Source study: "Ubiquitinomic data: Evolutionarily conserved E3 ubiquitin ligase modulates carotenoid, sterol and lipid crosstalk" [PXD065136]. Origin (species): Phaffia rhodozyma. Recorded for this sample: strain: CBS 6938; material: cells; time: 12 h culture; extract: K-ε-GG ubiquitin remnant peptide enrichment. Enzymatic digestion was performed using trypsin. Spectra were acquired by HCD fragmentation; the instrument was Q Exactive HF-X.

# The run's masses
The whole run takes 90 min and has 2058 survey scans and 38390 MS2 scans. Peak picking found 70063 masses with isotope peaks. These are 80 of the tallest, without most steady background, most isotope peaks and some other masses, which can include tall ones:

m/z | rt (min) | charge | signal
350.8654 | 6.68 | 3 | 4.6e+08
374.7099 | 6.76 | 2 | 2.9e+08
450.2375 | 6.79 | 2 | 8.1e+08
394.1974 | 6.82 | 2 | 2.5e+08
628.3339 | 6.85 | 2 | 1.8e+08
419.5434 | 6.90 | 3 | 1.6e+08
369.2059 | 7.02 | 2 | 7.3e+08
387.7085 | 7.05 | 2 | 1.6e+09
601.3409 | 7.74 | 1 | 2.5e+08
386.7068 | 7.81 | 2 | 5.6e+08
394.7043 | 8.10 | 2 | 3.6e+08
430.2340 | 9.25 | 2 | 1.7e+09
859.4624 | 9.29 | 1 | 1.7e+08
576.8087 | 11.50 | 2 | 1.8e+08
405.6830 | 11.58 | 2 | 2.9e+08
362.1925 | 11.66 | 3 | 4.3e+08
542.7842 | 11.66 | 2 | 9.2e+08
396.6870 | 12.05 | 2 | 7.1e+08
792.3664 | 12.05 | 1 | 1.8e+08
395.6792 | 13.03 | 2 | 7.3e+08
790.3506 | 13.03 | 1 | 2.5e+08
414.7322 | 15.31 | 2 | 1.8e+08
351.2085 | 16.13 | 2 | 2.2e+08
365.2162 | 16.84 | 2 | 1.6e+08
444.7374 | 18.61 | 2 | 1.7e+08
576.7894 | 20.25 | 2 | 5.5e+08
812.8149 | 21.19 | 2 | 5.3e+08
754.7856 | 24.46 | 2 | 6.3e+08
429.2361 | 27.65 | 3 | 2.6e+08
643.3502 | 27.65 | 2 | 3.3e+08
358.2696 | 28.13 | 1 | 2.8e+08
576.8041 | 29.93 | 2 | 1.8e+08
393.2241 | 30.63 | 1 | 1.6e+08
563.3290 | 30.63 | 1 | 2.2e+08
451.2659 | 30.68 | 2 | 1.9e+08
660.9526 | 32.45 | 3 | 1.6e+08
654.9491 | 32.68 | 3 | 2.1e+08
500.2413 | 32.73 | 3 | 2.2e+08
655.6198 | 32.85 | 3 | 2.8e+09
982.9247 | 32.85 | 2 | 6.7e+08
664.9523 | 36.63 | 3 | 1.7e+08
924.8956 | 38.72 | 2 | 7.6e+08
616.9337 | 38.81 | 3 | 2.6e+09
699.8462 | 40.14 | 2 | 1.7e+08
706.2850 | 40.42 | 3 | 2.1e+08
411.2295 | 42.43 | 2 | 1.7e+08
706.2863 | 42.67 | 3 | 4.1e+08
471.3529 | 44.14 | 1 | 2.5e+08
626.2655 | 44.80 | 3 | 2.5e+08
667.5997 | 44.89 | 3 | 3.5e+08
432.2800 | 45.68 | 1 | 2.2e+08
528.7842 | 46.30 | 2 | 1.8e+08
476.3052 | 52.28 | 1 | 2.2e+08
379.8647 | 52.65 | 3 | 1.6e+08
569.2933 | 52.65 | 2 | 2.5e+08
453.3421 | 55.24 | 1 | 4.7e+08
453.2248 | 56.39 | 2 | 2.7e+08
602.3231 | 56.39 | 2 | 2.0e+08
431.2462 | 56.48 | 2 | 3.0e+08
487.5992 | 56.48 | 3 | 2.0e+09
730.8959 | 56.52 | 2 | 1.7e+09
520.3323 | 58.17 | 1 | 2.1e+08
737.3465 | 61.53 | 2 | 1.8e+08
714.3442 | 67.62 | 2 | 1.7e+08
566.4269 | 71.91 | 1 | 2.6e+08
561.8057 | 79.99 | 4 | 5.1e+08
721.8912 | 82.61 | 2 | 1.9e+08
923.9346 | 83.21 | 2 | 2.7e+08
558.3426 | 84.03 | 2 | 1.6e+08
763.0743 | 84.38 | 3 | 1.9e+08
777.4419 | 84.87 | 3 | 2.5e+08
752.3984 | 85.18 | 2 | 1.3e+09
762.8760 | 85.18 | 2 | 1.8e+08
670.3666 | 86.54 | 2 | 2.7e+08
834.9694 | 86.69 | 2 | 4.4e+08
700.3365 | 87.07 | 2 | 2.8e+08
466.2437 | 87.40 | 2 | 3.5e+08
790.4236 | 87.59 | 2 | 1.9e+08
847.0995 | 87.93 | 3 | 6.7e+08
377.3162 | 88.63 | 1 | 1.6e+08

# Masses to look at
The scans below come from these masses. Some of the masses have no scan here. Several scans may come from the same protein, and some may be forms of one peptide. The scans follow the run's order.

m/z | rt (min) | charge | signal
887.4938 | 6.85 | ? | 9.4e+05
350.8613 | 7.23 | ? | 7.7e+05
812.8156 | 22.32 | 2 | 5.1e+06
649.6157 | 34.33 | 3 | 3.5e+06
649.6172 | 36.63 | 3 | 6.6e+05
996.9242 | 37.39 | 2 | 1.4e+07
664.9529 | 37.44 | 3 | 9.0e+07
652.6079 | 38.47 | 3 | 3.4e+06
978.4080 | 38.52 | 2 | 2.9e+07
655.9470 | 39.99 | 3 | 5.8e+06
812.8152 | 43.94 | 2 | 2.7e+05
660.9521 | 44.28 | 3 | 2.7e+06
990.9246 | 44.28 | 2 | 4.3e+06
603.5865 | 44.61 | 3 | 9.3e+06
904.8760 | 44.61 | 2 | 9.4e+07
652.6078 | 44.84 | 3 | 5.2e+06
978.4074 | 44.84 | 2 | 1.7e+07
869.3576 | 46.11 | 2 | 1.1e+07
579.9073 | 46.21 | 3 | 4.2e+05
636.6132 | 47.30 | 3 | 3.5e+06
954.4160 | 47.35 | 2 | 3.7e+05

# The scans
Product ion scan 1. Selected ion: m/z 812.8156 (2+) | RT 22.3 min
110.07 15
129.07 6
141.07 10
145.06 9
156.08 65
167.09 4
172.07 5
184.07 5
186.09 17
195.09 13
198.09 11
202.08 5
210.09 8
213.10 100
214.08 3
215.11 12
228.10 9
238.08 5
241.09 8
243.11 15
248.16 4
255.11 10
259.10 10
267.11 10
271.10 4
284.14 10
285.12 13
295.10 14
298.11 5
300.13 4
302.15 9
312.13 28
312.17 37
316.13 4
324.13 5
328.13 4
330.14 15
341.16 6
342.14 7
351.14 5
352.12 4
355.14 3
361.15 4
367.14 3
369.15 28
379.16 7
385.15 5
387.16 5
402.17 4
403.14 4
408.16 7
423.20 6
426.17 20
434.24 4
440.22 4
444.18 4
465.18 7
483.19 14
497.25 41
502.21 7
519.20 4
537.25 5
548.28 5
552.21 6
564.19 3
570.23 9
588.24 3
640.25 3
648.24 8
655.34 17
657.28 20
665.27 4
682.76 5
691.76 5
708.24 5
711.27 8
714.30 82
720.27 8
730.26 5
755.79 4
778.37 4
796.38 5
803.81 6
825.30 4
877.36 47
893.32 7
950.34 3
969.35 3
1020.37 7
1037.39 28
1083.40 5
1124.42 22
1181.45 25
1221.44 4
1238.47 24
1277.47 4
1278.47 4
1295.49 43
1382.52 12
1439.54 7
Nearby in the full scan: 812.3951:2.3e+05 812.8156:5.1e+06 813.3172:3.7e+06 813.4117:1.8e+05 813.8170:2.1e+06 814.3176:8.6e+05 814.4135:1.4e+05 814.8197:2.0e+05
Matches:
1) GGAGSGGGSC(cam)YGC(cam)GQVGH: very strong
From: Zinc knuckle domain protein (A0A0F7SHP6, Phaffia rhodozyma)
Annotated peaks: 110.07 (immonium H) | 129.07 (internal GA) | 145.06 (internal GS) | 156.08 (y1+) | 172.07 (internal GGG) | 184.07 (internal GSG-H2O) | 186.09 (b3+) | 195.09 (y2-H2O+) | 202.08 (internal GSG) | 213.10 (y2+) | 215.11 (a4+) | 243.11 (b4+) | 259.10 (internal GSGG) | 302.15 (a5+) | 312.13 (b5-H2O+) | 312.17 (y3+) | 330.14 (b5+) | 369.15 (b6-H2O+) | 387.16 (b6+) | 403.14 (internal GC(cam)GQ) | 423.20 (y4-NH3+) | 426.17 (b7-H2O+) | 440.22 (y4+) | 444.18 (b7+) | 483.19 (b8-H2O+) | 497.25 (y5+) | 519.20 (y9++) | 570.23 (b9-H2O+) | 588.24 (b9+) | 640.25 (y6-NH3+) | 648.24 (y13++) | 657.28 (y6+) | 682.76 (y14-H2O++) | 691.76 (y14++) | 711.27 (y15-H2O++) | 714.30 (y7+) | 720.27 (y15++) | 730.26 (b10-H2O+) | 755.79 (y16++) | 803.81 (precursor-H2O++) | 877.36 (y8+) | 893.32 (b11-H2O+) | 950.34 (b12-H2O+) | 1020.37 (y9-NH3+) | 1037.39 (y9+) | 1124.42 (y10+) | 1181.45 (y11+) | 1221.44 (y12-NH3+) | 1238.47 (y12+) | 1277.47 (y13-H2O+) | 1278.47 (y13-NH3+) | 1295.49 (y13+) | 1382.52 (y14+) | 1439.54 (y15+)

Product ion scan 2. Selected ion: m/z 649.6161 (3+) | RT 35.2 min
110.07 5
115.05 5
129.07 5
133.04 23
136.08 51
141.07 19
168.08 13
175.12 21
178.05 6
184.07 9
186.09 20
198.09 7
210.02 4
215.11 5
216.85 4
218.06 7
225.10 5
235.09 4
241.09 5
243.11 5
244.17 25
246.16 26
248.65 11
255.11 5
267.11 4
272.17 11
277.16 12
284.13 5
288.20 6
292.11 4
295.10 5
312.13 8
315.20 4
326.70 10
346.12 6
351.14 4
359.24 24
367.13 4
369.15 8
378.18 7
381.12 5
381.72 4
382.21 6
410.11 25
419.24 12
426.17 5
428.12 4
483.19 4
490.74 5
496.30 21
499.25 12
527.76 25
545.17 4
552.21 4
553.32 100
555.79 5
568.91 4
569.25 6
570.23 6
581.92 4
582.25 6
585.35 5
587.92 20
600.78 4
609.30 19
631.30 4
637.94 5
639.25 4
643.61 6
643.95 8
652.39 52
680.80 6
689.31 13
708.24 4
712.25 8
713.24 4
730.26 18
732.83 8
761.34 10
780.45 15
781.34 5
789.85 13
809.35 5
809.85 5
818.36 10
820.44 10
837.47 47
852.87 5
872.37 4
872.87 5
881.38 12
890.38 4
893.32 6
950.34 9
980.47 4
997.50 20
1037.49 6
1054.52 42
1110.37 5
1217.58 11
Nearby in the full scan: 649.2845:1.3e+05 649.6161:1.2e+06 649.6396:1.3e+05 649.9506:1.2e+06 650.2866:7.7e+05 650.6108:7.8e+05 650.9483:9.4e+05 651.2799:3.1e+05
Relative to scan 1, the neutral mass is about 322.21 Da heavier. The peaks in common include scan 1's b3+ and b4+. Moved by the same mass, divided by the ion's charge: scan 1's y14++ to 852.87 (y17++ here), y15++ to 881.38 (y18++ here).
Matches:
1) GGAGS(-h2o)GGGSC(cam)YGC(cam)GQVGHLAR: strong
From: Zinc knuckle domain protein (A0A0F7SHP6, Phaffia rhodozyma)
Annotated peaks: 110.07 (immonium H) | 115.05 (b2+) | 129.07 (internal GA) | 133.04 (immonium C(cam)) | 136.08 (immonium Y) | 168.08 (b3-H2O+) | 175.12 (y1+) | 184.07 (internal GS(-h2o)G) | 186.09 (b3+) | 198.09 (internal AGS(-h2o)) | 215.11 (a4+) | 218.06 (internal GC(cam)) | 225.10 (b4-H2O+) | 241.09 (internal GS(-h2o)GG) | 243.11 (b4+) | 246.16 (y2+) | 248.65 (y4++) | 255.11 (internal GAGS(-h2o)) | 277.16 (y5++) | 284.13 (a5+) | 312.13 (b5+) | 326.70 (y6++) | 346.12 (internal C(cam)GQ) | 351.14 (b6-H2O+) | 359.24 (y3+) | 369.15 (b6+) | 381.12 (internal C(cam)YG) | 382.21 (y7-NH3++) | 419.24 (y8++) | 426.17 (b7+) | 483.19 (b8+) | 490.74 (y9-NH3++) | 496.30 (y4+) | 499.25 (y9++) | 527.76 (y10++) | 552.21 (b9-H2O+) | 553.32 (y5+) | 570.23 (b9+) | 587.92 (y18+++) | 600.78 (y11-NH3++) | 609.30 (y11++) | 643.61 (precursor-H2O+++) | 643.95 (precursor-H2O+++ M+1) | 652.39 (y6+) | 680.80 (y12-NH3++) | 689.31 (y12++) | 712.25 (b10-H2O+) | 730.26 (b10+) | 732.83 (y13++) | 761.34 (y14++) | 780.45 (y7+) | 781.34 (y15-NH3++) | 789.85 (y15++) | 809.35 (y16-H2O++) | 809.85 (y16-H2O++ M+1) | 818.36 (y16++) | 820.44 (y8-NH3+) | 837.47 (y8+) | 852.87 (y17++) | 872.37 (y18-H2O++) | 872.87 (y18-NH3++) | 881.38 (y18++) | 893.32 (b11+) | 950.34 (b12+) | 980.47 (y9-NH3+) | 997.50 (y9+) | 1037.49 (y10-NH3+) | 1054.52 (y10+) | 1110.37 (b13+) | 1217.58 (y11+)

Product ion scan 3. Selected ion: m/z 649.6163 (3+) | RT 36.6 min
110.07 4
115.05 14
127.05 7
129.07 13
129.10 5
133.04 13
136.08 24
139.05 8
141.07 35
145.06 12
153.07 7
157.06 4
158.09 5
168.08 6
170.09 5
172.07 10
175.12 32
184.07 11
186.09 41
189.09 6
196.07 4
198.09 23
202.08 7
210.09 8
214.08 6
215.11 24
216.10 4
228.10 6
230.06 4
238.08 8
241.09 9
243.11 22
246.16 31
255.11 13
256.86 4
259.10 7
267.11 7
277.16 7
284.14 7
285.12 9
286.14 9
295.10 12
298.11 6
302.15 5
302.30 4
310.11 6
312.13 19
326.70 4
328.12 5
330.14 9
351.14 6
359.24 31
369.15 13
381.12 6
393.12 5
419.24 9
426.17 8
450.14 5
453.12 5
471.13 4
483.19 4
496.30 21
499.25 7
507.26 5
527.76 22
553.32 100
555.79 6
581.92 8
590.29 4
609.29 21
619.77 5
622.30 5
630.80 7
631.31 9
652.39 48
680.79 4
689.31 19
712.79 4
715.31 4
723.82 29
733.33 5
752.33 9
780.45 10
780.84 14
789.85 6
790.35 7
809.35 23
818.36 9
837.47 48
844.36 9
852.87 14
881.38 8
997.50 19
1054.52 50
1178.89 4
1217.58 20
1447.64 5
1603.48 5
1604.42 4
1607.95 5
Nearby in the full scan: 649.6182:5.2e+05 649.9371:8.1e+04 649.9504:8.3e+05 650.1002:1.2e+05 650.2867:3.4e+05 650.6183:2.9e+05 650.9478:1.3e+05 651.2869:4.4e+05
The same precursor as scan 2. A modification may sit on another residue here, which would move the fragments between the two sites. The peaks in common include that scan's y9++, y10+, y10++, y11+, y11++, y12++, y17++ and y18++.
Matches:
1) GGAGSGGGS(-h2o)C(cam)YGC(cam)GQVGHLAR: strong
From: Zinc knuckle domain protein (A0A0F7SHP6, Phaffia rhodozyma)
Annotated peaks: 110.07 (immonium H) | 115.05 (b2+) | 127.05 (internal GS(-h2o)) | 129.07 (internal GA) | 133.04 (immonium C(cam)) | 136.08 (immonium Y) | 145.06 (internal GS) | 158.09 (a3+) | 168.08 (b3-H2O+) | 172.07 (internal GGG) | 175.12 (y1+) | 184.07 (internal GGS(-h2o)) | 186.09 (b3+) | 198.09 (internal AGS-H2O) | 202.08 (internal GSG) | 215.11 (a4+) | 216.10 (internal AGS) | 230.06 (internal S(-h2o)C(cam)) | 241.09 (internal GGGS(-h2o)) | 243.11 (b4+) | 246.16 (y2+) | 259.10 (internal GSGG) | 277.16 (y5++) | 302.15 (a5+) | 312.13 (b5-H2O+) | 326.70 (y6++) | 330.14 (b5+) | 359.24 (y3+) | 369.15 (b6-H2O+) | 381.12 (internal C(cam)YG) | 393.12 (internal S(-h2o)C(cam)Y) | 419.24 (y8++) | 426.17 (b7-H2O+) | 450.14 (internal GS(-h2o)C(cam)Y) | 483.19 (b8-H2O+) | 496.30 (y4+) | 499.25 (y9++) | 527.76 (y10++) | 553.32 (y5+) | 609.29 (y11++) | 652.39 (y6+) | 680.79 (y12-NH3++) | 689.31 (y12++) | 715.31 (y13-NH3++) | 723.82 (y13++) | 752.33 (y14++) | 780.45 (y7+) | 780.84 (y15++) | 809.35 (y16++) | 837.47 (y8+) | 844.36 (y17-NH3++) | 852.87 (y17++) | 881.38 (y18++) | 997.50 (y9+) | 1054.52 (y10+) | 1217.58 (y11+)

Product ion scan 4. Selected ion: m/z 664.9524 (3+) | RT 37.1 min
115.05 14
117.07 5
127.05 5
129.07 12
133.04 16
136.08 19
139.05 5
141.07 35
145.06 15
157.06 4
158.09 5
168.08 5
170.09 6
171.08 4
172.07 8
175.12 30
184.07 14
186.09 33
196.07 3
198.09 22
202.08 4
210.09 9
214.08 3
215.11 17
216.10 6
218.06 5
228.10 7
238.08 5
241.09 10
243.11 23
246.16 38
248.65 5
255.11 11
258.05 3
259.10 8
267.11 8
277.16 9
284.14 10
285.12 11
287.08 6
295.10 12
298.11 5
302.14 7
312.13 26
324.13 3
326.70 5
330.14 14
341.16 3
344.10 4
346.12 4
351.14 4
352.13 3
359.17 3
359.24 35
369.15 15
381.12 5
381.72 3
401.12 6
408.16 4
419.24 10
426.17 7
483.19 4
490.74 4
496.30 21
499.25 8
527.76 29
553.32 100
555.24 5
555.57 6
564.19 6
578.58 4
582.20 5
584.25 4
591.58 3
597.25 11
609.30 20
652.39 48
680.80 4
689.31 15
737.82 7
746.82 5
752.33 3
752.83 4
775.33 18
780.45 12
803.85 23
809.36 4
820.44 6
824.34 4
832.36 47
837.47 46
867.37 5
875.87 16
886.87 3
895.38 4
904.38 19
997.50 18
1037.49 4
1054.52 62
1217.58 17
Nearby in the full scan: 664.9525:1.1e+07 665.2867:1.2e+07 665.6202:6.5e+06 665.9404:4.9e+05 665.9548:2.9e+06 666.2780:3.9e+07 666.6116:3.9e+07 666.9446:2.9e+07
Compared with scan 3, this peptide measures about 46.01 Da heavier. Shared peaks include that scan's y8++, y9+, y9++, y10+, y10++, y11+, y11++ and y12++. Shifted by that mass, divided by the ion's charge: scan 3's y13++ to 746.82, y14++ to 775.33, y15++ to 803.85, y16++ to 832.36, y17++ to 875.87.
Matches:
1) GGAGSGGGS(fo)C(cam)YGC(cam)GQVGHLAR: strong
From: Zinc knuckle domain protein (A0A0F7SHP6, Phaffia rhodozyma)
Annotated peaks: 115.05 (b2+) | 117.07 (internal GS-CO) | 127.05 (internal GS-H2O) | 129.07 (internal GA) | 133.04 (immonium C(cam)) | 136.08 (immonium Y) | 145.06 (internal GS) | 158.09 (a3+) | 168.08 (b3-H2O+) | 172.07 (internal GGG) | 175.12 (y1+) | 184.07 (internal GSG-H2O) | 186.09 (b3+) | 198.09 (internal AGS-H2O) | 202.08 (internal GSG) | 215.11 (a4+) | 216.10 (internal AGS) | 218.06 (internal GC(cam)) | 243.11 (b4+) | 246.16 (y2+) | 248.65 (y4++) | 259.10 (internal GSGG) | 277.16 (y5++) | 302.14 (a5+) | 312.13 (b5-H2O+) | 326.70 (y6++) | 330.14 (b5+) | 346.12 (internal C(cam)GQ) | 359.24 (y3+) | 369.15 (b6-H2O+) | 381.12 (internal C(cam)YG) | 419.24 (y8++) | 426.17 (b7-H2O+) | 483.19 (b8-H2O+) | 490.74 (y9-NH3++) | 496.30 (y4+) | 499.25 (y9++) | 527.76 (y10++) | 553.32 (y5+) | 609.30 (y11++) | 652.39 (y6+) | 680.80 (y12-NH3++) | 689.31 (y12++) | 737.82 (y13-H2O++) | 746.82 (y13++) | 775.33 (y14++) | 780.45 (y7+) | 803.85 (y15++) | 820.44 (y8-NH3+) | 832.36 (y16++) | 837.47 (y8+) | 875.87 (y17++) | 895.38 (y18-H2O++) | 904.38 (y18++) | 997.50 (y9+) | 1037.49 (y10-NH3+) | 1054.52 (y10+) | 1217.58 (y11+)

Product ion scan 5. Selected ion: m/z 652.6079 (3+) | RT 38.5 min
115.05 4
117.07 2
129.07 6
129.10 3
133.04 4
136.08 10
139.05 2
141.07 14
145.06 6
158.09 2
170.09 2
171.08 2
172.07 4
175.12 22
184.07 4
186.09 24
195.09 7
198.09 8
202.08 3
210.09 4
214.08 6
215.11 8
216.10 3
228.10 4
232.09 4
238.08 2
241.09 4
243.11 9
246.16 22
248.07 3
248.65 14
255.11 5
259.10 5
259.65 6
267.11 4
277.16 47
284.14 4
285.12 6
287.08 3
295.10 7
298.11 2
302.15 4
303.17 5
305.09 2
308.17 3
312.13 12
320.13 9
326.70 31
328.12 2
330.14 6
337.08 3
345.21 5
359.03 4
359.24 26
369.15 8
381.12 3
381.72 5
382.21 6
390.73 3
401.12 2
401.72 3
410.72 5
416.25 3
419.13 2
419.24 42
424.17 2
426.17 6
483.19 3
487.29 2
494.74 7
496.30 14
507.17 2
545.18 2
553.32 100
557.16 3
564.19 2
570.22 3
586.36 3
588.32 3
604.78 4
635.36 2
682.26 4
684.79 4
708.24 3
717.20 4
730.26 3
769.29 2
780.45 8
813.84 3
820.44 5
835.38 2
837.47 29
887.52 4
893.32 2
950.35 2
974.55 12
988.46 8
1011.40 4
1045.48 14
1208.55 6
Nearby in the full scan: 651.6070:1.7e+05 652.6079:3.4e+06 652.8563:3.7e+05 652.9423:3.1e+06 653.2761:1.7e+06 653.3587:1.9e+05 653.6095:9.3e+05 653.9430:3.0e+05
Against scan 3, this peptide measures about 8.97 Da heavier. Shared peaks include that scan's y3+, y4+, y5+, y5++, y6++, y7+, y8+ and y8++. Moved by the same mass, divided by the ion's charge: scan 3's y16++ to 813.84.
Matches:
1) GGAGSGGGSC(cam)YGC(triox)GQVGHLAR: strong
From: Zinc knuckle domain protein (A0A0F7SHP6, Phaffia rhodozyma)
Annotated peaks: 115.05 (b2+) | 117.07 (internal GS-CO) | 129.07 (internal GA) | 133.04 (immonium C(cam)) | 136.08 (immonium Y) | 145.06 (internal GS) | 158.09 (a3+) | 172.07 (internal GGG) | 175.12 (y1+) | 184.07 (internal GSG-H2O) | 186.09 (b3+) | 195.09 (internal GH) | 198.09 (internal AGS-H2O) | 202.08 (internal GSG) | 215.11 (a4+) | 216.10 (internal AGS) | 243.11 (b4+) | 246.16 (y2+) | 248.07 (internal SC(cam)) | 248.65 (y4++) | 259.10 (internal GSGG) | 277.16 (y5++) | 287.08 (internal GSC(cam)-H2O) | 302.15 (a5+) | 305.09 (internal GSC(cam)) | 308.17 (internal GHL) | 312.13 (b5-H2O+) | 326.70 (y6++) | 330.14 (b5+) | 337.08 (internal C(triox)GQ) | 359.24 (y3+) | 369.15 (b6-H2O+) | 381.12 (internal C(cam)YG) | 382.21 (y7-NH3++) | 390.73 (y7++) | 410.72 (y8-NH3++) | 419.24 (y8++) | 426.17 (b7-H2O+) | 483.19 (b8-H2O+) | 494.74 (y9++) | 496.30 (y4+) | 553.32 (y5+) | 570.22 (b9-H2O+) | 604.78 (y11++) | 635.36 (y6-NH3+) | 684.79 (y12++) | 730.26 (b10-H2O+) | 780.45 (y7+) | 813.84 (y16++) | 820.44 (y8-NH3+) | 837.47 (y8+) | 893.32 (b11-H2O+) | 950.35 (b12-H2O+) | 988.46 (y9+) | 1045.48 (y10+) | 1208.55 (y11+)

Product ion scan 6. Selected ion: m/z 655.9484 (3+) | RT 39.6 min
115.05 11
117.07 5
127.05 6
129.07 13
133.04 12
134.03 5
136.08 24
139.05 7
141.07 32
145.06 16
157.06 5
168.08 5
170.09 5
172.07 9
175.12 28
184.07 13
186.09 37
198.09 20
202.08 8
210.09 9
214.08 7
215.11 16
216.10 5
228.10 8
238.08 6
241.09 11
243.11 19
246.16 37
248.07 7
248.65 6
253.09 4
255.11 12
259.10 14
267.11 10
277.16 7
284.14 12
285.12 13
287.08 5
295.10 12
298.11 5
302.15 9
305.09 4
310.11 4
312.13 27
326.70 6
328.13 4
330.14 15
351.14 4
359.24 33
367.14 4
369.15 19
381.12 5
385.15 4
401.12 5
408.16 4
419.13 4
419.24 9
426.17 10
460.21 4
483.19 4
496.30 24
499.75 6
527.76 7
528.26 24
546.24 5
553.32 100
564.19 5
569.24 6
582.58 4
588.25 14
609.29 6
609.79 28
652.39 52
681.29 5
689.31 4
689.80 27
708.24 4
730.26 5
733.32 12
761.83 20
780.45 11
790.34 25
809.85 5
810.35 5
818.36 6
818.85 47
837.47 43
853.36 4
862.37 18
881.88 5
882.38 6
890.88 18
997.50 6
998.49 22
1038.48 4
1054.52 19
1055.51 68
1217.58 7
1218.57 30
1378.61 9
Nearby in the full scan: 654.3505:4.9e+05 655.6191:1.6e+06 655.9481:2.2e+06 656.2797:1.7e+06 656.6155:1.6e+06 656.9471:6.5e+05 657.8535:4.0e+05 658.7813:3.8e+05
Matches: no confident match

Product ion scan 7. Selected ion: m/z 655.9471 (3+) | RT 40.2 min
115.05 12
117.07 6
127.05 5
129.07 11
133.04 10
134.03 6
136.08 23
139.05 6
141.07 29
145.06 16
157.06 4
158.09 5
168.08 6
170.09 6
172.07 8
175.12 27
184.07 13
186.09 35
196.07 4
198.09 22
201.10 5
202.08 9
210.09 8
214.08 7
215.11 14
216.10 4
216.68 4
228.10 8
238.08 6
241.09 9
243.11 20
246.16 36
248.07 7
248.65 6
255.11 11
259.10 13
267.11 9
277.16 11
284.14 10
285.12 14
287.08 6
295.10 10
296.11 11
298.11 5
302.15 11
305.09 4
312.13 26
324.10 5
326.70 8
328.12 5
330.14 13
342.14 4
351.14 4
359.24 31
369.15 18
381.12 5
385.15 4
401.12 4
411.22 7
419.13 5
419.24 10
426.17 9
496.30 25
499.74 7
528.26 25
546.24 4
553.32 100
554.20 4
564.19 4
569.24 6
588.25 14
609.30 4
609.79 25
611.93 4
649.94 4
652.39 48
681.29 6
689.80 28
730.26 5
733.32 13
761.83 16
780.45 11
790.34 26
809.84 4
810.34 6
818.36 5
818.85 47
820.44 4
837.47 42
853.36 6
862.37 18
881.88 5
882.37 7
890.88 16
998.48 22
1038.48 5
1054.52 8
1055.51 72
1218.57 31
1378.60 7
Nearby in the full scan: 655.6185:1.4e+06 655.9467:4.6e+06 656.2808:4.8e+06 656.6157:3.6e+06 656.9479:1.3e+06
Matches:
1) GGAGSGGGSC(cam)YGC(cam)GQ(deam)VGHLAR: very weak
From: Zinc knuckle domain protein (A0A0F7SHP6, Phaffia rhodozyma), if the peptide is right
Annotated peaks: 115.05 (b2+) | 117.07 (internal GS-CO) | 127.05 (internal GS-H2O) | 129.07 (internal GA) | 133.04 (immonium C(cam)) | 136.08 (immonium Y) | 145.06 (internal GS) | 158.09 (a3+) | 168.08 (b3-H2O+) | 172.07 (internal GGG) | 175.12 (y1+) | 184.07 (internal GSG-H2O) | 186.09 (b3+) | 198.09 (internal AGS-H2O) | 202.08 (internal GSG) | 215.11 (a4+) | 216.10 (internal AGS) | 243.11 (b4+) | 246.16 (y2+) | 248.07 (internal SC(cam)) | 248.65 (y4++) | 259.10 (internal GSGG) | 277.16 (y5++) | 287.08 (internal GSC(cam)-H2O) | 296.11 (internal C(cam)Y-CO) | 302.15 (a5+) | 305.09 (internal GSC(cam)) | 312.13 (b5-H2O+) | 324.10 (internal C(cam)Y) | 326.70 (y6++) | 330.14 (b5+) | 359.24 (y3+) | 369.15 (b6-H2O+) | 381.12 (internal C(cam)YG) | 426.17 (b7-H2O+) | 496.30 (y4+) | 499.74 (y9++) | 528.26 (y10++) | 553.32 (y5+) | 609.79 (y11++) | 649.94 (precursor-H2O+++) | 652.39 (y6+) | 681.29 (y12-NH3++) | 689.80 (y12++) | 730.26 (b10-H2O+) | 733.32 (y13++) | 761.83 (y14++) | 790.34 (y15++) | 809.84 (y16-H2O++) | 810.34 (y16-NH3++) | 818.85 (y16++) | 853.36 (y17-H2O++) | 862.37 (y17++) | 881.88 (y18-H2O++) | 882.37 (y18-H2O++ M+1) | 890.88 (y18++) | 998.48 (y9+) | 1038.48 (y10-NH3+) | 1055.51 (y10+) | 1218.57 (y11+) | 1378.60 (y12+)

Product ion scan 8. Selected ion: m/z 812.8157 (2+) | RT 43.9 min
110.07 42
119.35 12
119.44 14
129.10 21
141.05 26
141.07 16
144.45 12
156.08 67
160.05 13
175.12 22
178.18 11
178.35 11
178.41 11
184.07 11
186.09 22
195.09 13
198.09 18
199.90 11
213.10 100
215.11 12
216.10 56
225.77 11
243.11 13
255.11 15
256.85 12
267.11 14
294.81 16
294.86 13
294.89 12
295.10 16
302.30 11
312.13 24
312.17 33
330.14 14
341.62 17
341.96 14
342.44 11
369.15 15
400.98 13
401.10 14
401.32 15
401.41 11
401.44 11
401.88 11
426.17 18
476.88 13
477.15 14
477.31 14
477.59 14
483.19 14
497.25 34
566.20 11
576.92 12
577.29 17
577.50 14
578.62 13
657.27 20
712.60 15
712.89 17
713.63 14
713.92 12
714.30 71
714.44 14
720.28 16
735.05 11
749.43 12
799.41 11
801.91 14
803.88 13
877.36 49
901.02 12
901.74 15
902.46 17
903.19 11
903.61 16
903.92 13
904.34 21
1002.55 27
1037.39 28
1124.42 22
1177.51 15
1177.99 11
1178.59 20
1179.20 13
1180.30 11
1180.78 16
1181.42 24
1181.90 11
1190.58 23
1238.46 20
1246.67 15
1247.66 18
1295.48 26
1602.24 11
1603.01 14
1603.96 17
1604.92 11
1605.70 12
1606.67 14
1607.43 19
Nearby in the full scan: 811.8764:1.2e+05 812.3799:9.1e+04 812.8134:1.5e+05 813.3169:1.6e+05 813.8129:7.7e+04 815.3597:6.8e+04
Same precursor as scan 1, but 22 min later. The peaks in common include that scan's y6+, y7+, y8+, y9+, y10+, y12+, y13+ and y15++.
Matches:
1) GGAGSGGGSC(cam)YGC(cam)GQVGH: very strong
From: Zinc knuckle domain protein (A0A0F7SHP6, Phaffia rhodozyma)
Annotated peaks: 110.07 (immonium H) | 156.08 (y1+) | 186.09 (b3+) | 195.09 (y2-H2O+) | 198.09 (internal AGS-H2O) | 213.10 (y2+) | 215.11 (a4+) | 216.10 (internal AGS) | 243.11 (b4+) | 312.13 (b5-H2O+) | 312.17 (y3+) | 330.14 (b5+) | 369.15 (b6-H2O+) | 426.17 (b7-H2O+) | 483.19 (b8-H2O+) | 497.25 (y5+) | 657.27 (y6+) | 714.30 (y7+) | 720.28 (y15++) | 877.36 (y8+) | 1037.39 (y9+) | 1124.42 (y10+) | 1238.46 (y12+) | 1295.48 (y13+)

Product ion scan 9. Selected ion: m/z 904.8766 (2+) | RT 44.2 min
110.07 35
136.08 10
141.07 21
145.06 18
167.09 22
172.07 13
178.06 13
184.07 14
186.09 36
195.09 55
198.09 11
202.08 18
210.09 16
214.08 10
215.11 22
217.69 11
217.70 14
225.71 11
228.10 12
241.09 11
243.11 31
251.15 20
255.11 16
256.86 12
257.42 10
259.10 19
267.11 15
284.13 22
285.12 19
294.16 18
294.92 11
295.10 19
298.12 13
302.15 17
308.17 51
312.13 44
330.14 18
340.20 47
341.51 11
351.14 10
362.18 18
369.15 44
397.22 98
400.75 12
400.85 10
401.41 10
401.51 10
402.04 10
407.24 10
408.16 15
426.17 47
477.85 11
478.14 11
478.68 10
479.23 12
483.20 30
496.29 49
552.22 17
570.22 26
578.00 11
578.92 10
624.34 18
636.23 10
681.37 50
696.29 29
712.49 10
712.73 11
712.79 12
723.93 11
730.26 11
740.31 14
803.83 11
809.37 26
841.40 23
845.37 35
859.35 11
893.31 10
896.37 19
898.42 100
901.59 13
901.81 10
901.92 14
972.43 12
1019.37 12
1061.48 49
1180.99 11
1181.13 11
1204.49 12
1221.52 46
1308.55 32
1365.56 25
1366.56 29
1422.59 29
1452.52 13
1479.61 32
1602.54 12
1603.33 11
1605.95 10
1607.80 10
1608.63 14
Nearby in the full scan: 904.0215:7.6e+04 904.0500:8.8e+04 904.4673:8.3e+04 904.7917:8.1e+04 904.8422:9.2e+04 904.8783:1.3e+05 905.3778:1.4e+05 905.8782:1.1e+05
Against scan 8, the neutral mass is about 184.12 Da heavier. Recurring here: that scan's b3+, b4+ and b5+. Moved by the same mass: scan 8's y1+ to 340.20 (y3+ here), y2+ to 397.22 (y4+ here), y3+ to 496.29 (y5+ here), y5+ to 681.37 (y7+ here), y6+ to 841.40 (y8+ here).
Matches:
1) GGAGSGGGSC(cam)YGC(cam)GQVGHLA: very strong
From: Zinc knuckle domain protein (A0A0F7SHP6, Phaffia rhodozyma)
Annotated peaks: 110.07 (immonium H) | 136.08 (immonium Y) | 145.06 (internal GS) | 167.09 (internal GH-CO) | 172.07 (internal GGG) | 184.07 (internal GSG-H2O) | 186.09 (b3+) | 195.09 (internal GH) | 202.08 (internal GSG) | 215.11 (a4+) | 243.11 (b4+) | 251.15 (internal HL) | 259.10 (internal GSGG) | 294.16 (internal VGH) | 302.15 (a5+) | 308.17 (internal GHL) | 312.13 (b5-H2O+) | 330.14 (b5+) | 340.20 (y3+) | 369.15 (b6-H2O+) | 397.22 (y4+) | 407.24 (internal VGHL) | 426.17 (b7-H2O+) | 483.20 (b8-H2O+) | 496.29 (y5+) | 570.22 (b9-H2O+) | 624.34 (y6+) | 681.37 (y7+) | 730.26 (b10-H2O+) | 740.31 (y15++) | 803.83 (y17-NH3++) | 841.40 (y8+) | 893.31 (b11-H2O+) | 896.37 (precursor-NH3++) | 898.42 (y9+) | 1061.48 (y10+) | 1204.49 (y11-NH3+) | 1221.52 (y11+) | 1308.55 (y12+) | 1365.56 (y13+) | 1366.56 (y13+ M+1) | 1422.59 (y14+) | 1452.52 (b17-NH3+) | 1479.61 (y15+)

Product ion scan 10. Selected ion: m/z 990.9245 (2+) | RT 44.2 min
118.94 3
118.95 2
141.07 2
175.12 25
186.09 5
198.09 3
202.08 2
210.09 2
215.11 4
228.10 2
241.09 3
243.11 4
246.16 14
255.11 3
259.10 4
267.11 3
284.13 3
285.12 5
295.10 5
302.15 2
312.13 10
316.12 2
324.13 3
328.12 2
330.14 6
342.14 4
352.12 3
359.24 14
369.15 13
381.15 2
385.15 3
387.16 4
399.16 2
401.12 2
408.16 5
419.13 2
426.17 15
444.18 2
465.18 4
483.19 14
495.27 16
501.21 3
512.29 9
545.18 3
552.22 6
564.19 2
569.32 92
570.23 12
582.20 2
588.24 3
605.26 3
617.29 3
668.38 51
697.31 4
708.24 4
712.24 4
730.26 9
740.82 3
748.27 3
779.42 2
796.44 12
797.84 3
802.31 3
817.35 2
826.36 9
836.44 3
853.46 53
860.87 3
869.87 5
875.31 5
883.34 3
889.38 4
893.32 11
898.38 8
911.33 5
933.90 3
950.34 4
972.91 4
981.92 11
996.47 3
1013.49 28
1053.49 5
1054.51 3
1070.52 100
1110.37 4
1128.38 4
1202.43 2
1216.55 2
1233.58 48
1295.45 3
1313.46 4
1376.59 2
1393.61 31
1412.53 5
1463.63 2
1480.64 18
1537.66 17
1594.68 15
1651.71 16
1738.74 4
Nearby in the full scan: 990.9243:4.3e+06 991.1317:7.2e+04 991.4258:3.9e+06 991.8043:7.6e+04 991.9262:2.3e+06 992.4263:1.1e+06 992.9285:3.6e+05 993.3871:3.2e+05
Compared with scan 4, this peptide measures about 12.00 Da lighter. Recurring here: that scan's b3+, b4+, b5+, y1+, y2+ and y3+. Shifted by that mass, divided by the ion's charge: that scan's y13++ to 740.82, y15++ to 797.84, y16++ to 826.36, y17++ to 869.87, y18++ to 898.38.
Matches:
1) GGAGSGGGSC(cam)YGC(cam)GQVGH(ox)LAR: strong
From: Zinc knuckle domain protein (A0A0F7SHP6, Phaffia rhodozyma)
Annotated peaks: 175.12 (y1+) | 186.09 (b3+) | 202.08 (internal GSG) | 215.11 (a4+) | 243.11 (b4+) | 246.16 (y2+) | 259.10 (internal GSGG) | 302.15 (a5+) | 312.13 (b5-H2O+) | 330.14 (b5+) | 359.24 (y3+) | 369.15 (b6-H2O+) | 387.16 (b6+) | 426.17 (b7-H2O+) | 444.18 (b7+) | 483.19 (b8-H2O+) | 495.27 (y4-NH3+) | 501.21 (b8+) | 512.29 (y4+) | 569.32 (y5+) | 570.23 (b9-H2O+) | 588.24 (b9+) | 617.29 (y11++) | 668.38 (y6+) | 697.31 (y12++) | 730.26 (b10-H2O+) | 740.82 (y13++) | 748.27 (b10+) | 779.42 (y7-NH3+) | 796.44 (y7+) | 797.84 (y15++) | 817.35 (y16-H2O++) | 826.36 (y16++) | 836.44 (y8-NH3+) | 853.46 (y8+) | 860.87 (y17-H2O++) | 869.87 (y17++) | 883.34 (a11+) | 889.38 (y18-H2O++) | 893.32 (b11-H2O+) | 898.38 (y18++) | 911.33 (b11+) | 933.90 (y19++) | 950.34 (b12-H2O+) | 981.92 (precursor-H2O++) | 996.47 (y9-NH3+) | 1013.49 (y9+) | 1053.49 (y10-NH3+) | 1070.52 (y10+) | 1110.37 (b13-H2O+) | 1128.38 (b13+) | 1216.55 (y11-NH3+) | 1233.58 (y11+) | 1295.45 (b15-H2O+) | 1313.46 (b15+) | 1376.59 (y12-NH3+) | 1393.61 (y12+) | 1412.53 (b16+) | 1463.63 (y13-NH3+) | 1480.64 (y13+) | 1537.66 (y14+) | 1594.68 (y15+) | 1651.71 (y16+) | 1738.74 (y17+)

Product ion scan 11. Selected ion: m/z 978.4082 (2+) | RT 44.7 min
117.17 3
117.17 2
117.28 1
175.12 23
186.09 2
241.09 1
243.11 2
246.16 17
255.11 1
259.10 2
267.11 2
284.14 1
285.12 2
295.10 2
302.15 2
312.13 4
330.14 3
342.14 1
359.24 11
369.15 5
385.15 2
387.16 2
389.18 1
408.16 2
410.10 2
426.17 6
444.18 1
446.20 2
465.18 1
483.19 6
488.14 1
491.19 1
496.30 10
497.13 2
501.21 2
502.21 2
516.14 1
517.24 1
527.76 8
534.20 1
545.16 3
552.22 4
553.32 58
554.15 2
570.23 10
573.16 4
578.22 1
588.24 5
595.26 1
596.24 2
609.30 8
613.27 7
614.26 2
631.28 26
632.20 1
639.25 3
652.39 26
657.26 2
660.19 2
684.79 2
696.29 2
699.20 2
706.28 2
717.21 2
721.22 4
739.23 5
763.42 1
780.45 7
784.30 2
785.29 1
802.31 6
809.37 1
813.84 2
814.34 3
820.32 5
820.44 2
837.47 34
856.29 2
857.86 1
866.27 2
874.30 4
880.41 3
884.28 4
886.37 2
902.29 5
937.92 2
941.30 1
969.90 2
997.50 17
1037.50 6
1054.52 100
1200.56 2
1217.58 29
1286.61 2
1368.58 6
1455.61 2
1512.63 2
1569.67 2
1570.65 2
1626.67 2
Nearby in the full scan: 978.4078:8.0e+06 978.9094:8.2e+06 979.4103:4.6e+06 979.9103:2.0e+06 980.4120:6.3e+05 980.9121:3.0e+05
The same neutral mass as scan 5, at another charge, but 6 min later. A modification may sit on another residue here, which would move the fragments between the two sites. Recurring here: that scan's y2+, y3+, y4+, y5+, y7+, y8+, y12++ and y16++.
Matches:
1) GGAGSGGGSC(triox)YGC(cam)GQVGHLAR: strong
From: Zinc knuckle domain protein (A0A0F7SHP6, Phaffia rhodozyma)
Annotated peaks: 175.12 (y1+) | 186.09 (b3+) | 243.11 (b4+) | 246.16 (y2+) | 259.10 (internal GSGG) | 302.15 (a5+) | 312.13 (b5-H2O+) | 330.14 (b5+) | 359.24 (y3+) | 369.15 (b6-H2O+) | 387.16 (b6+) | 426.17 (b7-H2O+) | 444.18 (b7+) | 483.19 (b8-H2O+) | 496.30 (y4+) | 501.21 (b8+) | 527.76 (y10++) | 553.32 (y5+) | 570.23 (b9-H2O+) | 588.24 (b9+) | 609.30 (y11++) | 652.39 (y6+) | 684.79 (y12++) | 721.22 (b10-H2O+) | 739.23 (b10+) | 763.42 (y7-NH3+) | 780.45 (y7+) | 813.84 (y16++) | 814.34 (y16++ M+1) | 820.44 (y8-NH3+) | 837.47 (y8+) | 874.30 (a11+) | 884.28 (b11-H2O+) | 902.29 (b11+) | 941.30 (b12-H2O+) | 997.50 (y9+) | 1037.50 (y10-NH3+) | 1054.52 (y10+) | 1200.56 (y11-NH3+) | 1217.58 (y11+) | 1368.58 (y12+) | 1455.61 (y13+) | 1512.63 (y14+) | 1626.67 (y16+)

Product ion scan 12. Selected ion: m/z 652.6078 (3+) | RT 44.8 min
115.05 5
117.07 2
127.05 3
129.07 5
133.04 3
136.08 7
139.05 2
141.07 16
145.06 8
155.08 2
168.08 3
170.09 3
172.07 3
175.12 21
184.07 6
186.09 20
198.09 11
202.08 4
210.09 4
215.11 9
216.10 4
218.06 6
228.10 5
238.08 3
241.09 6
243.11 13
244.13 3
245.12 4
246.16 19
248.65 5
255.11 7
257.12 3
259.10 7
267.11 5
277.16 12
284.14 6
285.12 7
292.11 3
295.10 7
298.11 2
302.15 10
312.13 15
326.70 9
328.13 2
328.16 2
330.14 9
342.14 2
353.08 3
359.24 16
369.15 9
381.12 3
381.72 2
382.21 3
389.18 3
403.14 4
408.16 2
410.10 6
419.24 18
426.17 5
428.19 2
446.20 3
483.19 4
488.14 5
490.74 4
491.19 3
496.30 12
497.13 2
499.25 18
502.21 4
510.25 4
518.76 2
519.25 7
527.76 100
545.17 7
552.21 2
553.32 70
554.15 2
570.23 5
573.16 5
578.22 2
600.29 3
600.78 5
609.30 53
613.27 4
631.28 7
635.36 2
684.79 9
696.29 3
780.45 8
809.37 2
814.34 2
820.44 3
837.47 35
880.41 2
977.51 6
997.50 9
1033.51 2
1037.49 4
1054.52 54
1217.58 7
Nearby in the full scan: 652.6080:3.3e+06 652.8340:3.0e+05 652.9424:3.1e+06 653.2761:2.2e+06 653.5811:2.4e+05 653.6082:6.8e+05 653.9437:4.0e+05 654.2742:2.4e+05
Same neutral mass as scan 11, at another charge and at about the same time. The peaks in common include scan 11's y7+, y8+, y9+, y10+, y10++, y11+, y11++ and y12++.
Matches:
1) GGAGSGGGSC(triox)YGC(cam)GQVGHLAR: strong
From: Zinc knuckle domain protein (A0A0F7SHP6, Phaffia rhodozyma)
Annotated peaks: 115.05 (b2+) | 117.07 (internal GS-CO) | 127.05 (internal GS-H2O) | 129.07 (internal GA) | 133.04 (immonium C(cam)) | 136.08 (immonium Y) | 145.06 (internal GS) | 168.08 (b3-H2O+) | 172.07 (internal GGG) | 175.12 (y1+) | 184.07 (internal GSG-H2O) | 186.09 (b3+) | 198.09 (internal AGS-H2O) | 202.08 (internal GSG) | 215.11 (a4+) | 216.10 (internal AGS) | 218.06 (internal GC(cam)) | 243.11 (b4+) | 246.16 (y2+) | 248.65 (y4++) | 259.10 (internal GSGG) | 277.16 (y5++) | 302.15 (a5+) | 312.13 (b5-H2O+) | 326.70 (y6++) | 330.14 (b5+) | 353.08 (internal GGSC(triox)) | 359.24 (y3+) | 369.15 (b6-H2O+) | 381.12 (internal YGC(cam)) | 382.21 (y7-NH3++) | 403.14 (internal GC(cam)GQ) | 419.24 (y8++) | 426.17 (b7-H2O+) | 483.19 (b8-H2O+) | 490.74 (y9-NH3++) | 496.30 (y4+) | 499.25 (y9++) | 519.25 (y10-NH3++) | 527.76 (y10++) | 553.32 (y5+) | 570.23 (b9-H2O+) | 600.78 (y11-NH3++) | 609.30 (y11++) | 635.36 (y6-NH3+) | 684.79 (y12++) | 780.45 (y7+) | 820.44 (y8-NH3+) | 837.47 (y8+) | 997.50 (y9+) | 1037.49 (y10-NH3+) | 1054.52 (y10+) | 1217.58 (y11+)

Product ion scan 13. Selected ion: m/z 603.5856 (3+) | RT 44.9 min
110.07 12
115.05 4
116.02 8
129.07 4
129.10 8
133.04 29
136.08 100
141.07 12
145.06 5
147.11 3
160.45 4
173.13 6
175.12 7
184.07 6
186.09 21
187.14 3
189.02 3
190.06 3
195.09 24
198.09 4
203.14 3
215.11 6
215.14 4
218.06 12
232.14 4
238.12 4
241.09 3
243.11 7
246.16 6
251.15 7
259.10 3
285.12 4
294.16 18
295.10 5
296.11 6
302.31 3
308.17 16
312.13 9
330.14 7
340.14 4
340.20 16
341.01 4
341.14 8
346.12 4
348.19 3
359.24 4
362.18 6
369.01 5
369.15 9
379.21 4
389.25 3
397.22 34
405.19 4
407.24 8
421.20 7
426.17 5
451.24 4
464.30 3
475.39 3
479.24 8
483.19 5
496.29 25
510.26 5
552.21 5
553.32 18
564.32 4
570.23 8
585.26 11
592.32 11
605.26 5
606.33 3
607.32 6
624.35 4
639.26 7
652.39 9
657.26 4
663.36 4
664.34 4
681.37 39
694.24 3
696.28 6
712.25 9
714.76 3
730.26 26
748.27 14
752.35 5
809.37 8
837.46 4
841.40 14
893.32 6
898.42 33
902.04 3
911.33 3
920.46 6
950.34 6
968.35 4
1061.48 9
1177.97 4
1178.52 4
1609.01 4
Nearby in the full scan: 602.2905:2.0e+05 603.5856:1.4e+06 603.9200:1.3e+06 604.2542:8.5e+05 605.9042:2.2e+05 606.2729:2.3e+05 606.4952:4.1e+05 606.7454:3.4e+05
Same neutral mass as scan 9, at another charge. Recurring here: scan 9's y3+, y4+, y5+, y6+, y7+, y8+, y9+ and y10+.
Matches:
1) GGAGSGGGSC(cam)YGC(cam)GQVGHLA: very strong
From: Zinc knuckle domain protein (A0A0F7SHP6, Phaffia rhodozyma)
Annotated peaks: 110.07 (immonium H) | 115.05 (b2+) | 129.07 (internal GA) | 133.04 (immonium C(cam)) | 136.08 (immonium Y) | 145.06 (internal GS) | 186.09 (b3+) | 190.06 (internal GC(cam)-CO) | 195.09 (internal GH) | 203.14 (y2+) | 215.11 (a4+) | 218.06 (internal GC(cam)) | 243.11 (b4+) | 251.15 (internal HL) | 259.10 (internal GSGG) | 294.16 (internal VGH) | 308.17 (internal GHL) | 312.13 (b5-H2O+) | 330.14 (b5+) | 340.20 (y3+) | 346.12 (internal C(cam)GQ) | 369.15 (b6-H2O+) | 379.21 (y4-H2O+) | 397.22 (y4+) | 407.24 (internal VGHL) | 421.20 (y8++) | 426.17 (b7-H2O+) | 483.19 (b8-H2O+) | 496.29 (y5+) | 570.23 (b9-H2O+) | 607.32 (y6-NH3+) | 624.35 (y6+) | 664.34 (y7-NH3+) | 681.37 (y7+) | 730.26 (b10-H2O+) | 748.27 (b10+) | 841.40 (y8+) | 893.32 (b11-H2O+) | 898.42 (y9+) | 911.33 (b11+) | 950.34 (b12-H2O+) | 968.35 (b12+) | 1061.48 (y10+)

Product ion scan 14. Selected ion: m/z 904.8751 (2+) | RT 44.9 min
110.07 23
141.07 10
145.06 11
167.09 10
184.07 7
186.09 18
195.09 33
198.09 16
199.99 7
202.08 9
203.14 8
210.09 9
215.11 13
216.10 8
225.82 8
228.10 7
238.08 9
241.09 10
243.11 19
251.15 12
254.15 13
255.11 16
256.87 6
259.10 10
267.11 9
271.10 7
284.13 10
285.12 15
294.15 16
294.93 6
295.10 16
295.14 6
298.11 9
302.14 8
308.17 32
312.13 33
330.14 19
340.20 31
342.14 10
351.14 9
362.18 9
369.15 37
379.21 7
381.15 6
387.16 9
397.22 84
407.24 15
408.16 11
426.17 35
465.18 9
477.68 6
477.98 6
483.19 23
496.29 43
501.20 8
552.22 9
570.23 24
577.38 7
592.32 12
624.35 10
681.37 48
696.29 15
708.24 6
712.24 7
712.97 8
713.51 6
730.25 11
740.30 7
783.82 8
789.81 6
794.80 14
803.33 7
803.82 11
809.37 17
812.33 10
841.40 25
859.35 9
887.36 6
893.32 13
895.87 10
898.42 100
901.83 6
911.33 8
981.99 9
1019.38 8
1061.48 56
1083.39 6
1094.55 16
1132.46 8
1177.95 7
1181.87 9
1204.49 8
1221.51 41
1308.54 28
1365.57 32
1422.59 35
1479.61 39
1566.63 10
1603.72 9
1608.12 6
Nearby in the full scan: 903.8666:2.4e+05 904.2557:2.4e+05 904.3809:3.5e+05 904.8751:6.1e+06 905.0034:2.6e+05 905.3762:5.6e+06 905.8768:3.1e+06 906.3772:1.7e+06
The same neutral mass as scan 13, at another charge and at about the same time. Recurring here: that scan's y3+, y4+, y5+, y6+, y7+, y8+, y9+ and y10+.
Matches:
1) GGAGSGGGSC(cam)YGC(cam)GQVGHLA: very strong
From: Zinc knuckle domain protein (A0A0F7SHP6, Phaffia rhodozyma)
Annotated peaks: 110.07 (immonium H) | 145.06 (internal GS) | 167.09 (internal GH-CO) | 184.07 (internal GSG-H2O) | 186.09 (b3+) | 195.09 (internal GH) | 198.09 (internal AGS-H2O) | 202.08 (internal GSG) | 203.14 (y2+) | 215.11 (a4+) | 216.10 (internal AGS) | 243.11 (b4+) | 251.15 (internal HL) | 259.10 (internal GSGG) | 294.15 (internal VGH) | 302.14 (a5+) | 308.17 (internal GHL) | 312.13 (b5-H2O+) | 330.14 (b5+) | 340.20 (y3+) | 369.15 (b6-H2O+) | 379.21 (y4-H2O+) | 387.16 (b6+) | 397.22 (y4+) | 407.24 (internal VGHL) | 426.17 (b7-H2O+) | 483.19 (b8-H2O+) | 496.29 (y5+) | 501.20 (b8+) | 570.23 (b9-H2O+) | 624.35 (y6+) | 681.37 (y7+) | 730.25 (b10-H2O+) | 740.30 (y15++) | 783.82 (y16++) | 794.80 (b18-H2O++) | 803.33 (y17-H2O++) | 803.82 (b18++) | 812.33 (y17++) | 841.40 (y8+) | 893.32 (b11-H2O+) | 895.87 (precursor-H2O++) | 898.42 (y9+) | 911.33 (b11+) | 1061.48 (y10+) | 1204.49 (y11-NH3+) | 1221.51 (y11+) | 1308.54 (y12+) | 1365.57 (y13+) | 1422.59 (y14+) | 1479.61 (y15+) | 1566.63 (y16+)

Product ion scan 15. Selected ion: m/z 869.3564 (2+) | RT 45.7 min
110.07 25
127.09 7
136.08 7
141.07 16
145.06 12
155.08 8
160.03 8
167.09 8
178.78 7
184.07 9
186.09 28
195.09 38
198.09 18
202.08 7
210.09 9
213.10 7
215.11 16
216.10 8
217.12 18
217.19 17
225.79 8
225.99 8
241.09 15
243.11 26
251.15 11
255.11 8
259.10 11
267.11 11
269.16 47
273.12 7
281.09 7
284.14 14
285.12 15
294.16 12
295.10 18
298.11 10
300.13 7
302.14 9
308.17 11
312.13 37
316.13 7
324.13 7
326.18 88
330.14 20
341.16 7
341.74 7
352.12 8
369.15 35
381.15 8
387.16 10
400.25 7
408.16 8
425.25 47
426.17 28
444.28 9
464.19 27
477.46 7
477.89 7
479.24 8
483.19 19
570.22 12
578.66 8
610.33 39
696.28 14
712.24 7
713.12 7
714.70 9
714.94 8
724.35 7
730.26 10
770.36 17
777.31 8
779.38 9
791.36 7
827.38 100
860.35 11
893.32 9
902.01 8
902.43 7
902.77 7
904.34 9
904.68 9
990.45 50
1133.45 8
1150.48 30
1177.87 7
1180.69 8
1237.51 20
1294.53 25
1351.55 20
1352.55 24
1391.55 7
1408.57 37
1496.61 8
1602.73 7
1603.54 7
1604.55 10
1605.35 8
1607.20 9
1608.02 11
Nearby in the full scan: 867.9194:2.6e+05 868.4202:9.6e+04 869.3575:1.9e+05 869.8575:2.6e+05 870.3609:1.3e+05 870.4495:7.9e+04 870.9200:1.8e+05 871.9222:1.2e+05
Compared with scan 13, this peptide measures about 71.04 Da lighter. Shared peaks include that scan's b3+, b4+ and b5+. Moved by the same mass: scan 13's y3+ to 269.16 (y2+ here), y4+ to 326.18 (y3+ here), y5+ to 425.25 (y4+ here), y7+ to 610.33 (y6+ here), y8+ to 770.36 (y7+ here).
Matches:
1) GGAGSGGGSC(cam)YGC(cam)GQVGHL: very strong
From: Zinc knuckle domain protein (A0A0F7SHP6, Phaffia rhodozyma)
Annotated peaks: 110.07 (immonium H) | 136.08 (immonium Y) | 145.06 (internal GS) | 167.09 (internal GH-CO) | 184.07 (internal GSG-H2O) | 186.09 (b3+) | 195.09 (internal GH) | 198.09 (internal AGS-H2O) | 202.08 (internal GSG) | 215.11 (a4+) | 216.10 (internal AGS) | 243.11 (b4+) | 251.15 (y2-H2O+) | 259.10 (internal GSGG) | 269.16 (y2+) | 273.12 (internal GAGS) | 294.16 (internal VGH) | 302.14 (a5+) | 308.17 (y3-H2O+) | 312.13 (b5-H2O+) | 326.18 (y3+) | 330.14 (b5+) | 369.15 (b6-H2O+) | 387.16 (b6+) | 425.25 (y4+) | 426.17 (b7-H2O+) | 483.19 (b8-H2O+) | 570.22 (b9-H2O+) | 610.33 (y6+) | 730.26 (b10-H2O+) | 770.36 (y7+) | 827.38 (y8+) | 860.35 (precursor-H2O++) | 893.32 (b11-H2O+) | 990.45 (y9+) | 1133.45 (y10-NH3+) | 1150.48 (y10+) | 1237.51 (y11+) | 1294.53 (y12+) | 1351.55 (y13+) | 1352.55 (y13+ M+1) | 1391.55 (y14-NH3+) | 1408.57 (y14+)

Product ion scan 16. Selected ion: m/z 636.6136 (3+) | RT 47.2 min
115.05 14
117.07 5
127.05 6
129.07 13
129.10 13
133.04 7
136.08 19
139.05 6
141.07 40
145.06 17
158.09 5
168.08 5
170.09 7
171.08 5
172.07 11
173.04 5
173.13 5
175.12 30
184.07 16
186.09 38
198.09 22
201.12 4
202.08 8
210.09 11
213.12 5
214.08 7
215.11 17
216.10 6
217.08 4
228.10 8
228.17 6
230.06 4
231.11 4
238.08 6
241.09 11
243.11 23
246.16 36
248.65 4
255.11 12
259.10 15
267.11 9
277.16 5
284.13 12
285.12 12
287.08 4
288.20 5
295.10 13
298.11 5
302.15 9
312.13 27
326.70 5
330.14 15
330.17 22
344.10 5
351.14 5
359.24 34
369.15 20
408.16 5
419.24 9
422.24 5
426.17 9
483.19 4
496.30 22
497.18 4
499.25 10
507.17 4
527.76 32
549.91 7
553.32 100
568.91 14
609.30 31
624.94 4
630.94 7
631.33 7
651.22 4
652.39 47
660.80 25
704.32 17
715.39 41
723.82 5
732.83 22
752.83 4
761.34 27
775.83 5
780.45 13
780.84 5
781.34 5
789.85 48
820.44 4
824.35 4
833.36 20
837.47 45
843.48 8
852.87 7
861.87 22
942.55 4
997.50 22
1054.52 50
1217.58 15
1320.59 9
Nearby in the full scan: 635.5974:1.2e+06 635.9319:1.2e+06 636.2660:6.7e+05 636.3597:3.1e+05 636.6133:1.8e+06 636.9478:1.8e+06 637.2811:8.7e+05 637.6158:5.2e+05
Against scan 2, this peptide measures about 39.01 Da lighter. Shared peaks include that scan's y9++, y10+, y10++, y11+, y11++, y13++, y14++ and y15++. Shifted by that mass, divided by the ion's charge: that scan's b6+ to 330.14 (b5+ here), y18++ to 861.87 (y17++ here).
Matches:
1) GAGSGGGSC(cam)YGC(cam)GQVGHLAR: very strong
From: Zinc knuckle domain protein (A0A0F7SHP6, Phaffia rhodozyma)
Annotated peaks: 115.05 (internal GG) | 117.07 (internal GS-CO) | 127.05 (internal GS-H2O) | 129.07 (b2+) | 133.04 (immonium C(cam)) | 136.08 (immonium Y) | 145.06 (internal GS) | 158.09 (a3+) | 168.08 (b3-H2O+) | 172.07 (internal GGG) | 175.12 (y1+) | 184.07 (internal GSG-H2O) | 186.09 (b3+) | 198.09 (internal AGS-H2O) | 202.08 (internal GSG) | 216.10 (internal AGS) | 246.16 (y2+) | 248.65 (y4++) | 255.11 (b4-H2O+) | 259.10 (internal GSGG) | 277.16 (y5++) | 302.15 (a5+) | 312.13 (b5-H2O+) | 326.70 (y6++) | 330.14 (b5+) | 359.24 (y3+) | 369.15 (b6-H2O+) | 419.24 (y8++) | 426.17 (b7-H2O+) | 496.30 (y4+) | 499.25 (y9++) | 527.76 (y10++) | 553.32 (y5+) | 609.30 (y11++) | 630.94 (precursor-NH3+++) | 652.39 (y6+) | 723.82 (y13-H2O++) | 732.83 (y13++) | 752.83 (y14-NH3++) | 761.34 (y14++) | 780.45 (y7+) | 780.84 (y15-H2O++) | 781.34 (y15-NH3++) | 789.85 (y15++) | 820.44 (y8-NH3+) | 837.47 (y8+) | 852.87 (y17-H2O++) | 861.87 (y17++) | 997.50 (y9+) | 1054.52 (y10+) | 1217.58 (y11+)

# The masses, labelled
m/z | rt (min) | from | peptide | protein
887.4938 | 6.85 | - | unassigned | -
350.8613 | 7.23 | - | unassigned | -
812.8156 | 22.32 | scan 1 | GGAGSGGGSC(cam)YGC(cam)GQVGH | Zinc knuckle domain protein (A0A0F7SHP6)
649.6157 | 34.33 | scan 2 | GGAGS(-h2o)GGGSC(cam)YGC(cam)GQVGHLAR | Zinc knuckle domain protein (A0A0F7SHP6)
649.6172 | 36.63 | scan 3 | GGAGSGGGS(-h2o)C(cam)YGC(cam)GQVGHLAR | Zinc knuckle domain protein (A0A0F7SHP6)
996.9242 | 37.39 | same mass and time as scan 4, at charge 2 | GGAGSGGGS(fo)C(cam)YGC(cam)GQVGHLAR | Zinc knuckle domain protein (A0A0F7SHP6)
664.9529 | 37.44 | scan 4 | GGAGSGGGS(fo)C(cam)YGC(cam)GQVGHLAR | Zinc knuckle domain protein (A0A0F7SHP6)
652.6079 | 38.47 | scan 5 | GGAGSGGGSC(cam)YGC(triox)GQVGHLAR | Zinc knuckle domain protein (A0A0F7SHP6)
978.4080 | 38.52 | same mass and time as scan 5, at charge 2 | GGAGSGGGSC(cam)YGC(triox)GQVGHLAR | Zinc knuckle domain protein (A0A0F7SHP6)
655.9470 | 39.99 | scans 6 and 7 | GGAGSGGGSC(cam)YGC(cam)GQ(deam)VGHLAR (only a guess) | Zinc knuckle domain protein (A0A0F7SHP6), if the peptide is right
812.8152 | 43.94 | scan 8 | GGAGSGGGSC(cam)YGC(cam)GQVGH | Zinc knuckle domain protein (A0A0F7SHP6)
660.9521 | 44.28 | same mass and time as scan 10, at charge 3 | GGAGSGGGSC(cam)YGC(cam)GQVGH(ox)LAR | Zinc knuckle domain protein (A0A0F7SHP6)
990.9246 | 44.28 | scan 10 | GGAGSGGGSC(cam)YGC(cam)GQVGH(ox)LAR | Zinc knuckle domain protein (A0A0F7SHP6)
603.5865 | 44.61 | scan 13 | GGAGSGGGSC(cam)YGC(cam)GQVGHLA | Zinc knuckle domain protein (A0A0F7SHP6)
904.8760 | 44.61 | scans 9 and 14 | GGAGSGGGSC(cam)YGC(cam)GQVGHLA | Zinc knuckle domain protein (A0A0F7SHP6)
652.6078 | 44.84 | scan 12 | GGAGSGGGSC(triox)YGC(cam)GQVGHLAR | Zinc knuckle domain protein (A0A0F7SHP6)
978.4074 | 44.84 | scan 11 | GGAGSGGGSC(triox)YGC(cam)GQVGHLAR | Zinc knuckle domain protein (A0A0F7SHP6)
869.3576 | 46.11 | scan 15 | GGAGSGGGSC(cam)YGC(cam)GQVGHL | Zinc knuckle domain protein (A0A0F7SHP6)
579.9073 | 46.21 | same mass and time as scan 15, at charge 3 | GGAGSGGGSC(cam)YGC(cam)GQVGHL | Zinc knuckle domain protein (A0A0F7SHP6)
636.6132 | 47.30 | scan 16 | GAGSGGGSC(cam)YGC(cam)GQVGHLAR | Zinc knuckle domain protein (A0A0F7SHP6)
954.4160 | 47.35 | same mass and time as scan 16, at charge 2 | GAGSGGGSC(cam)YGC(cam)GQVGHLAR | Zinc knuckle domain protein (A0A0F7SHP6)

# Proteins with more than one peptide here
- Scans 1, 2, 3, 4, 5, 8, 9, 10, 11, 12, 13, 14, 15 and 16: 5 peptides of Zinc knuckle domain protein (A0A0F7SHP6, Phaffia rhodozyma). These scans cover residues 132-152 of its 187 residues. Scan 7 may belong here too.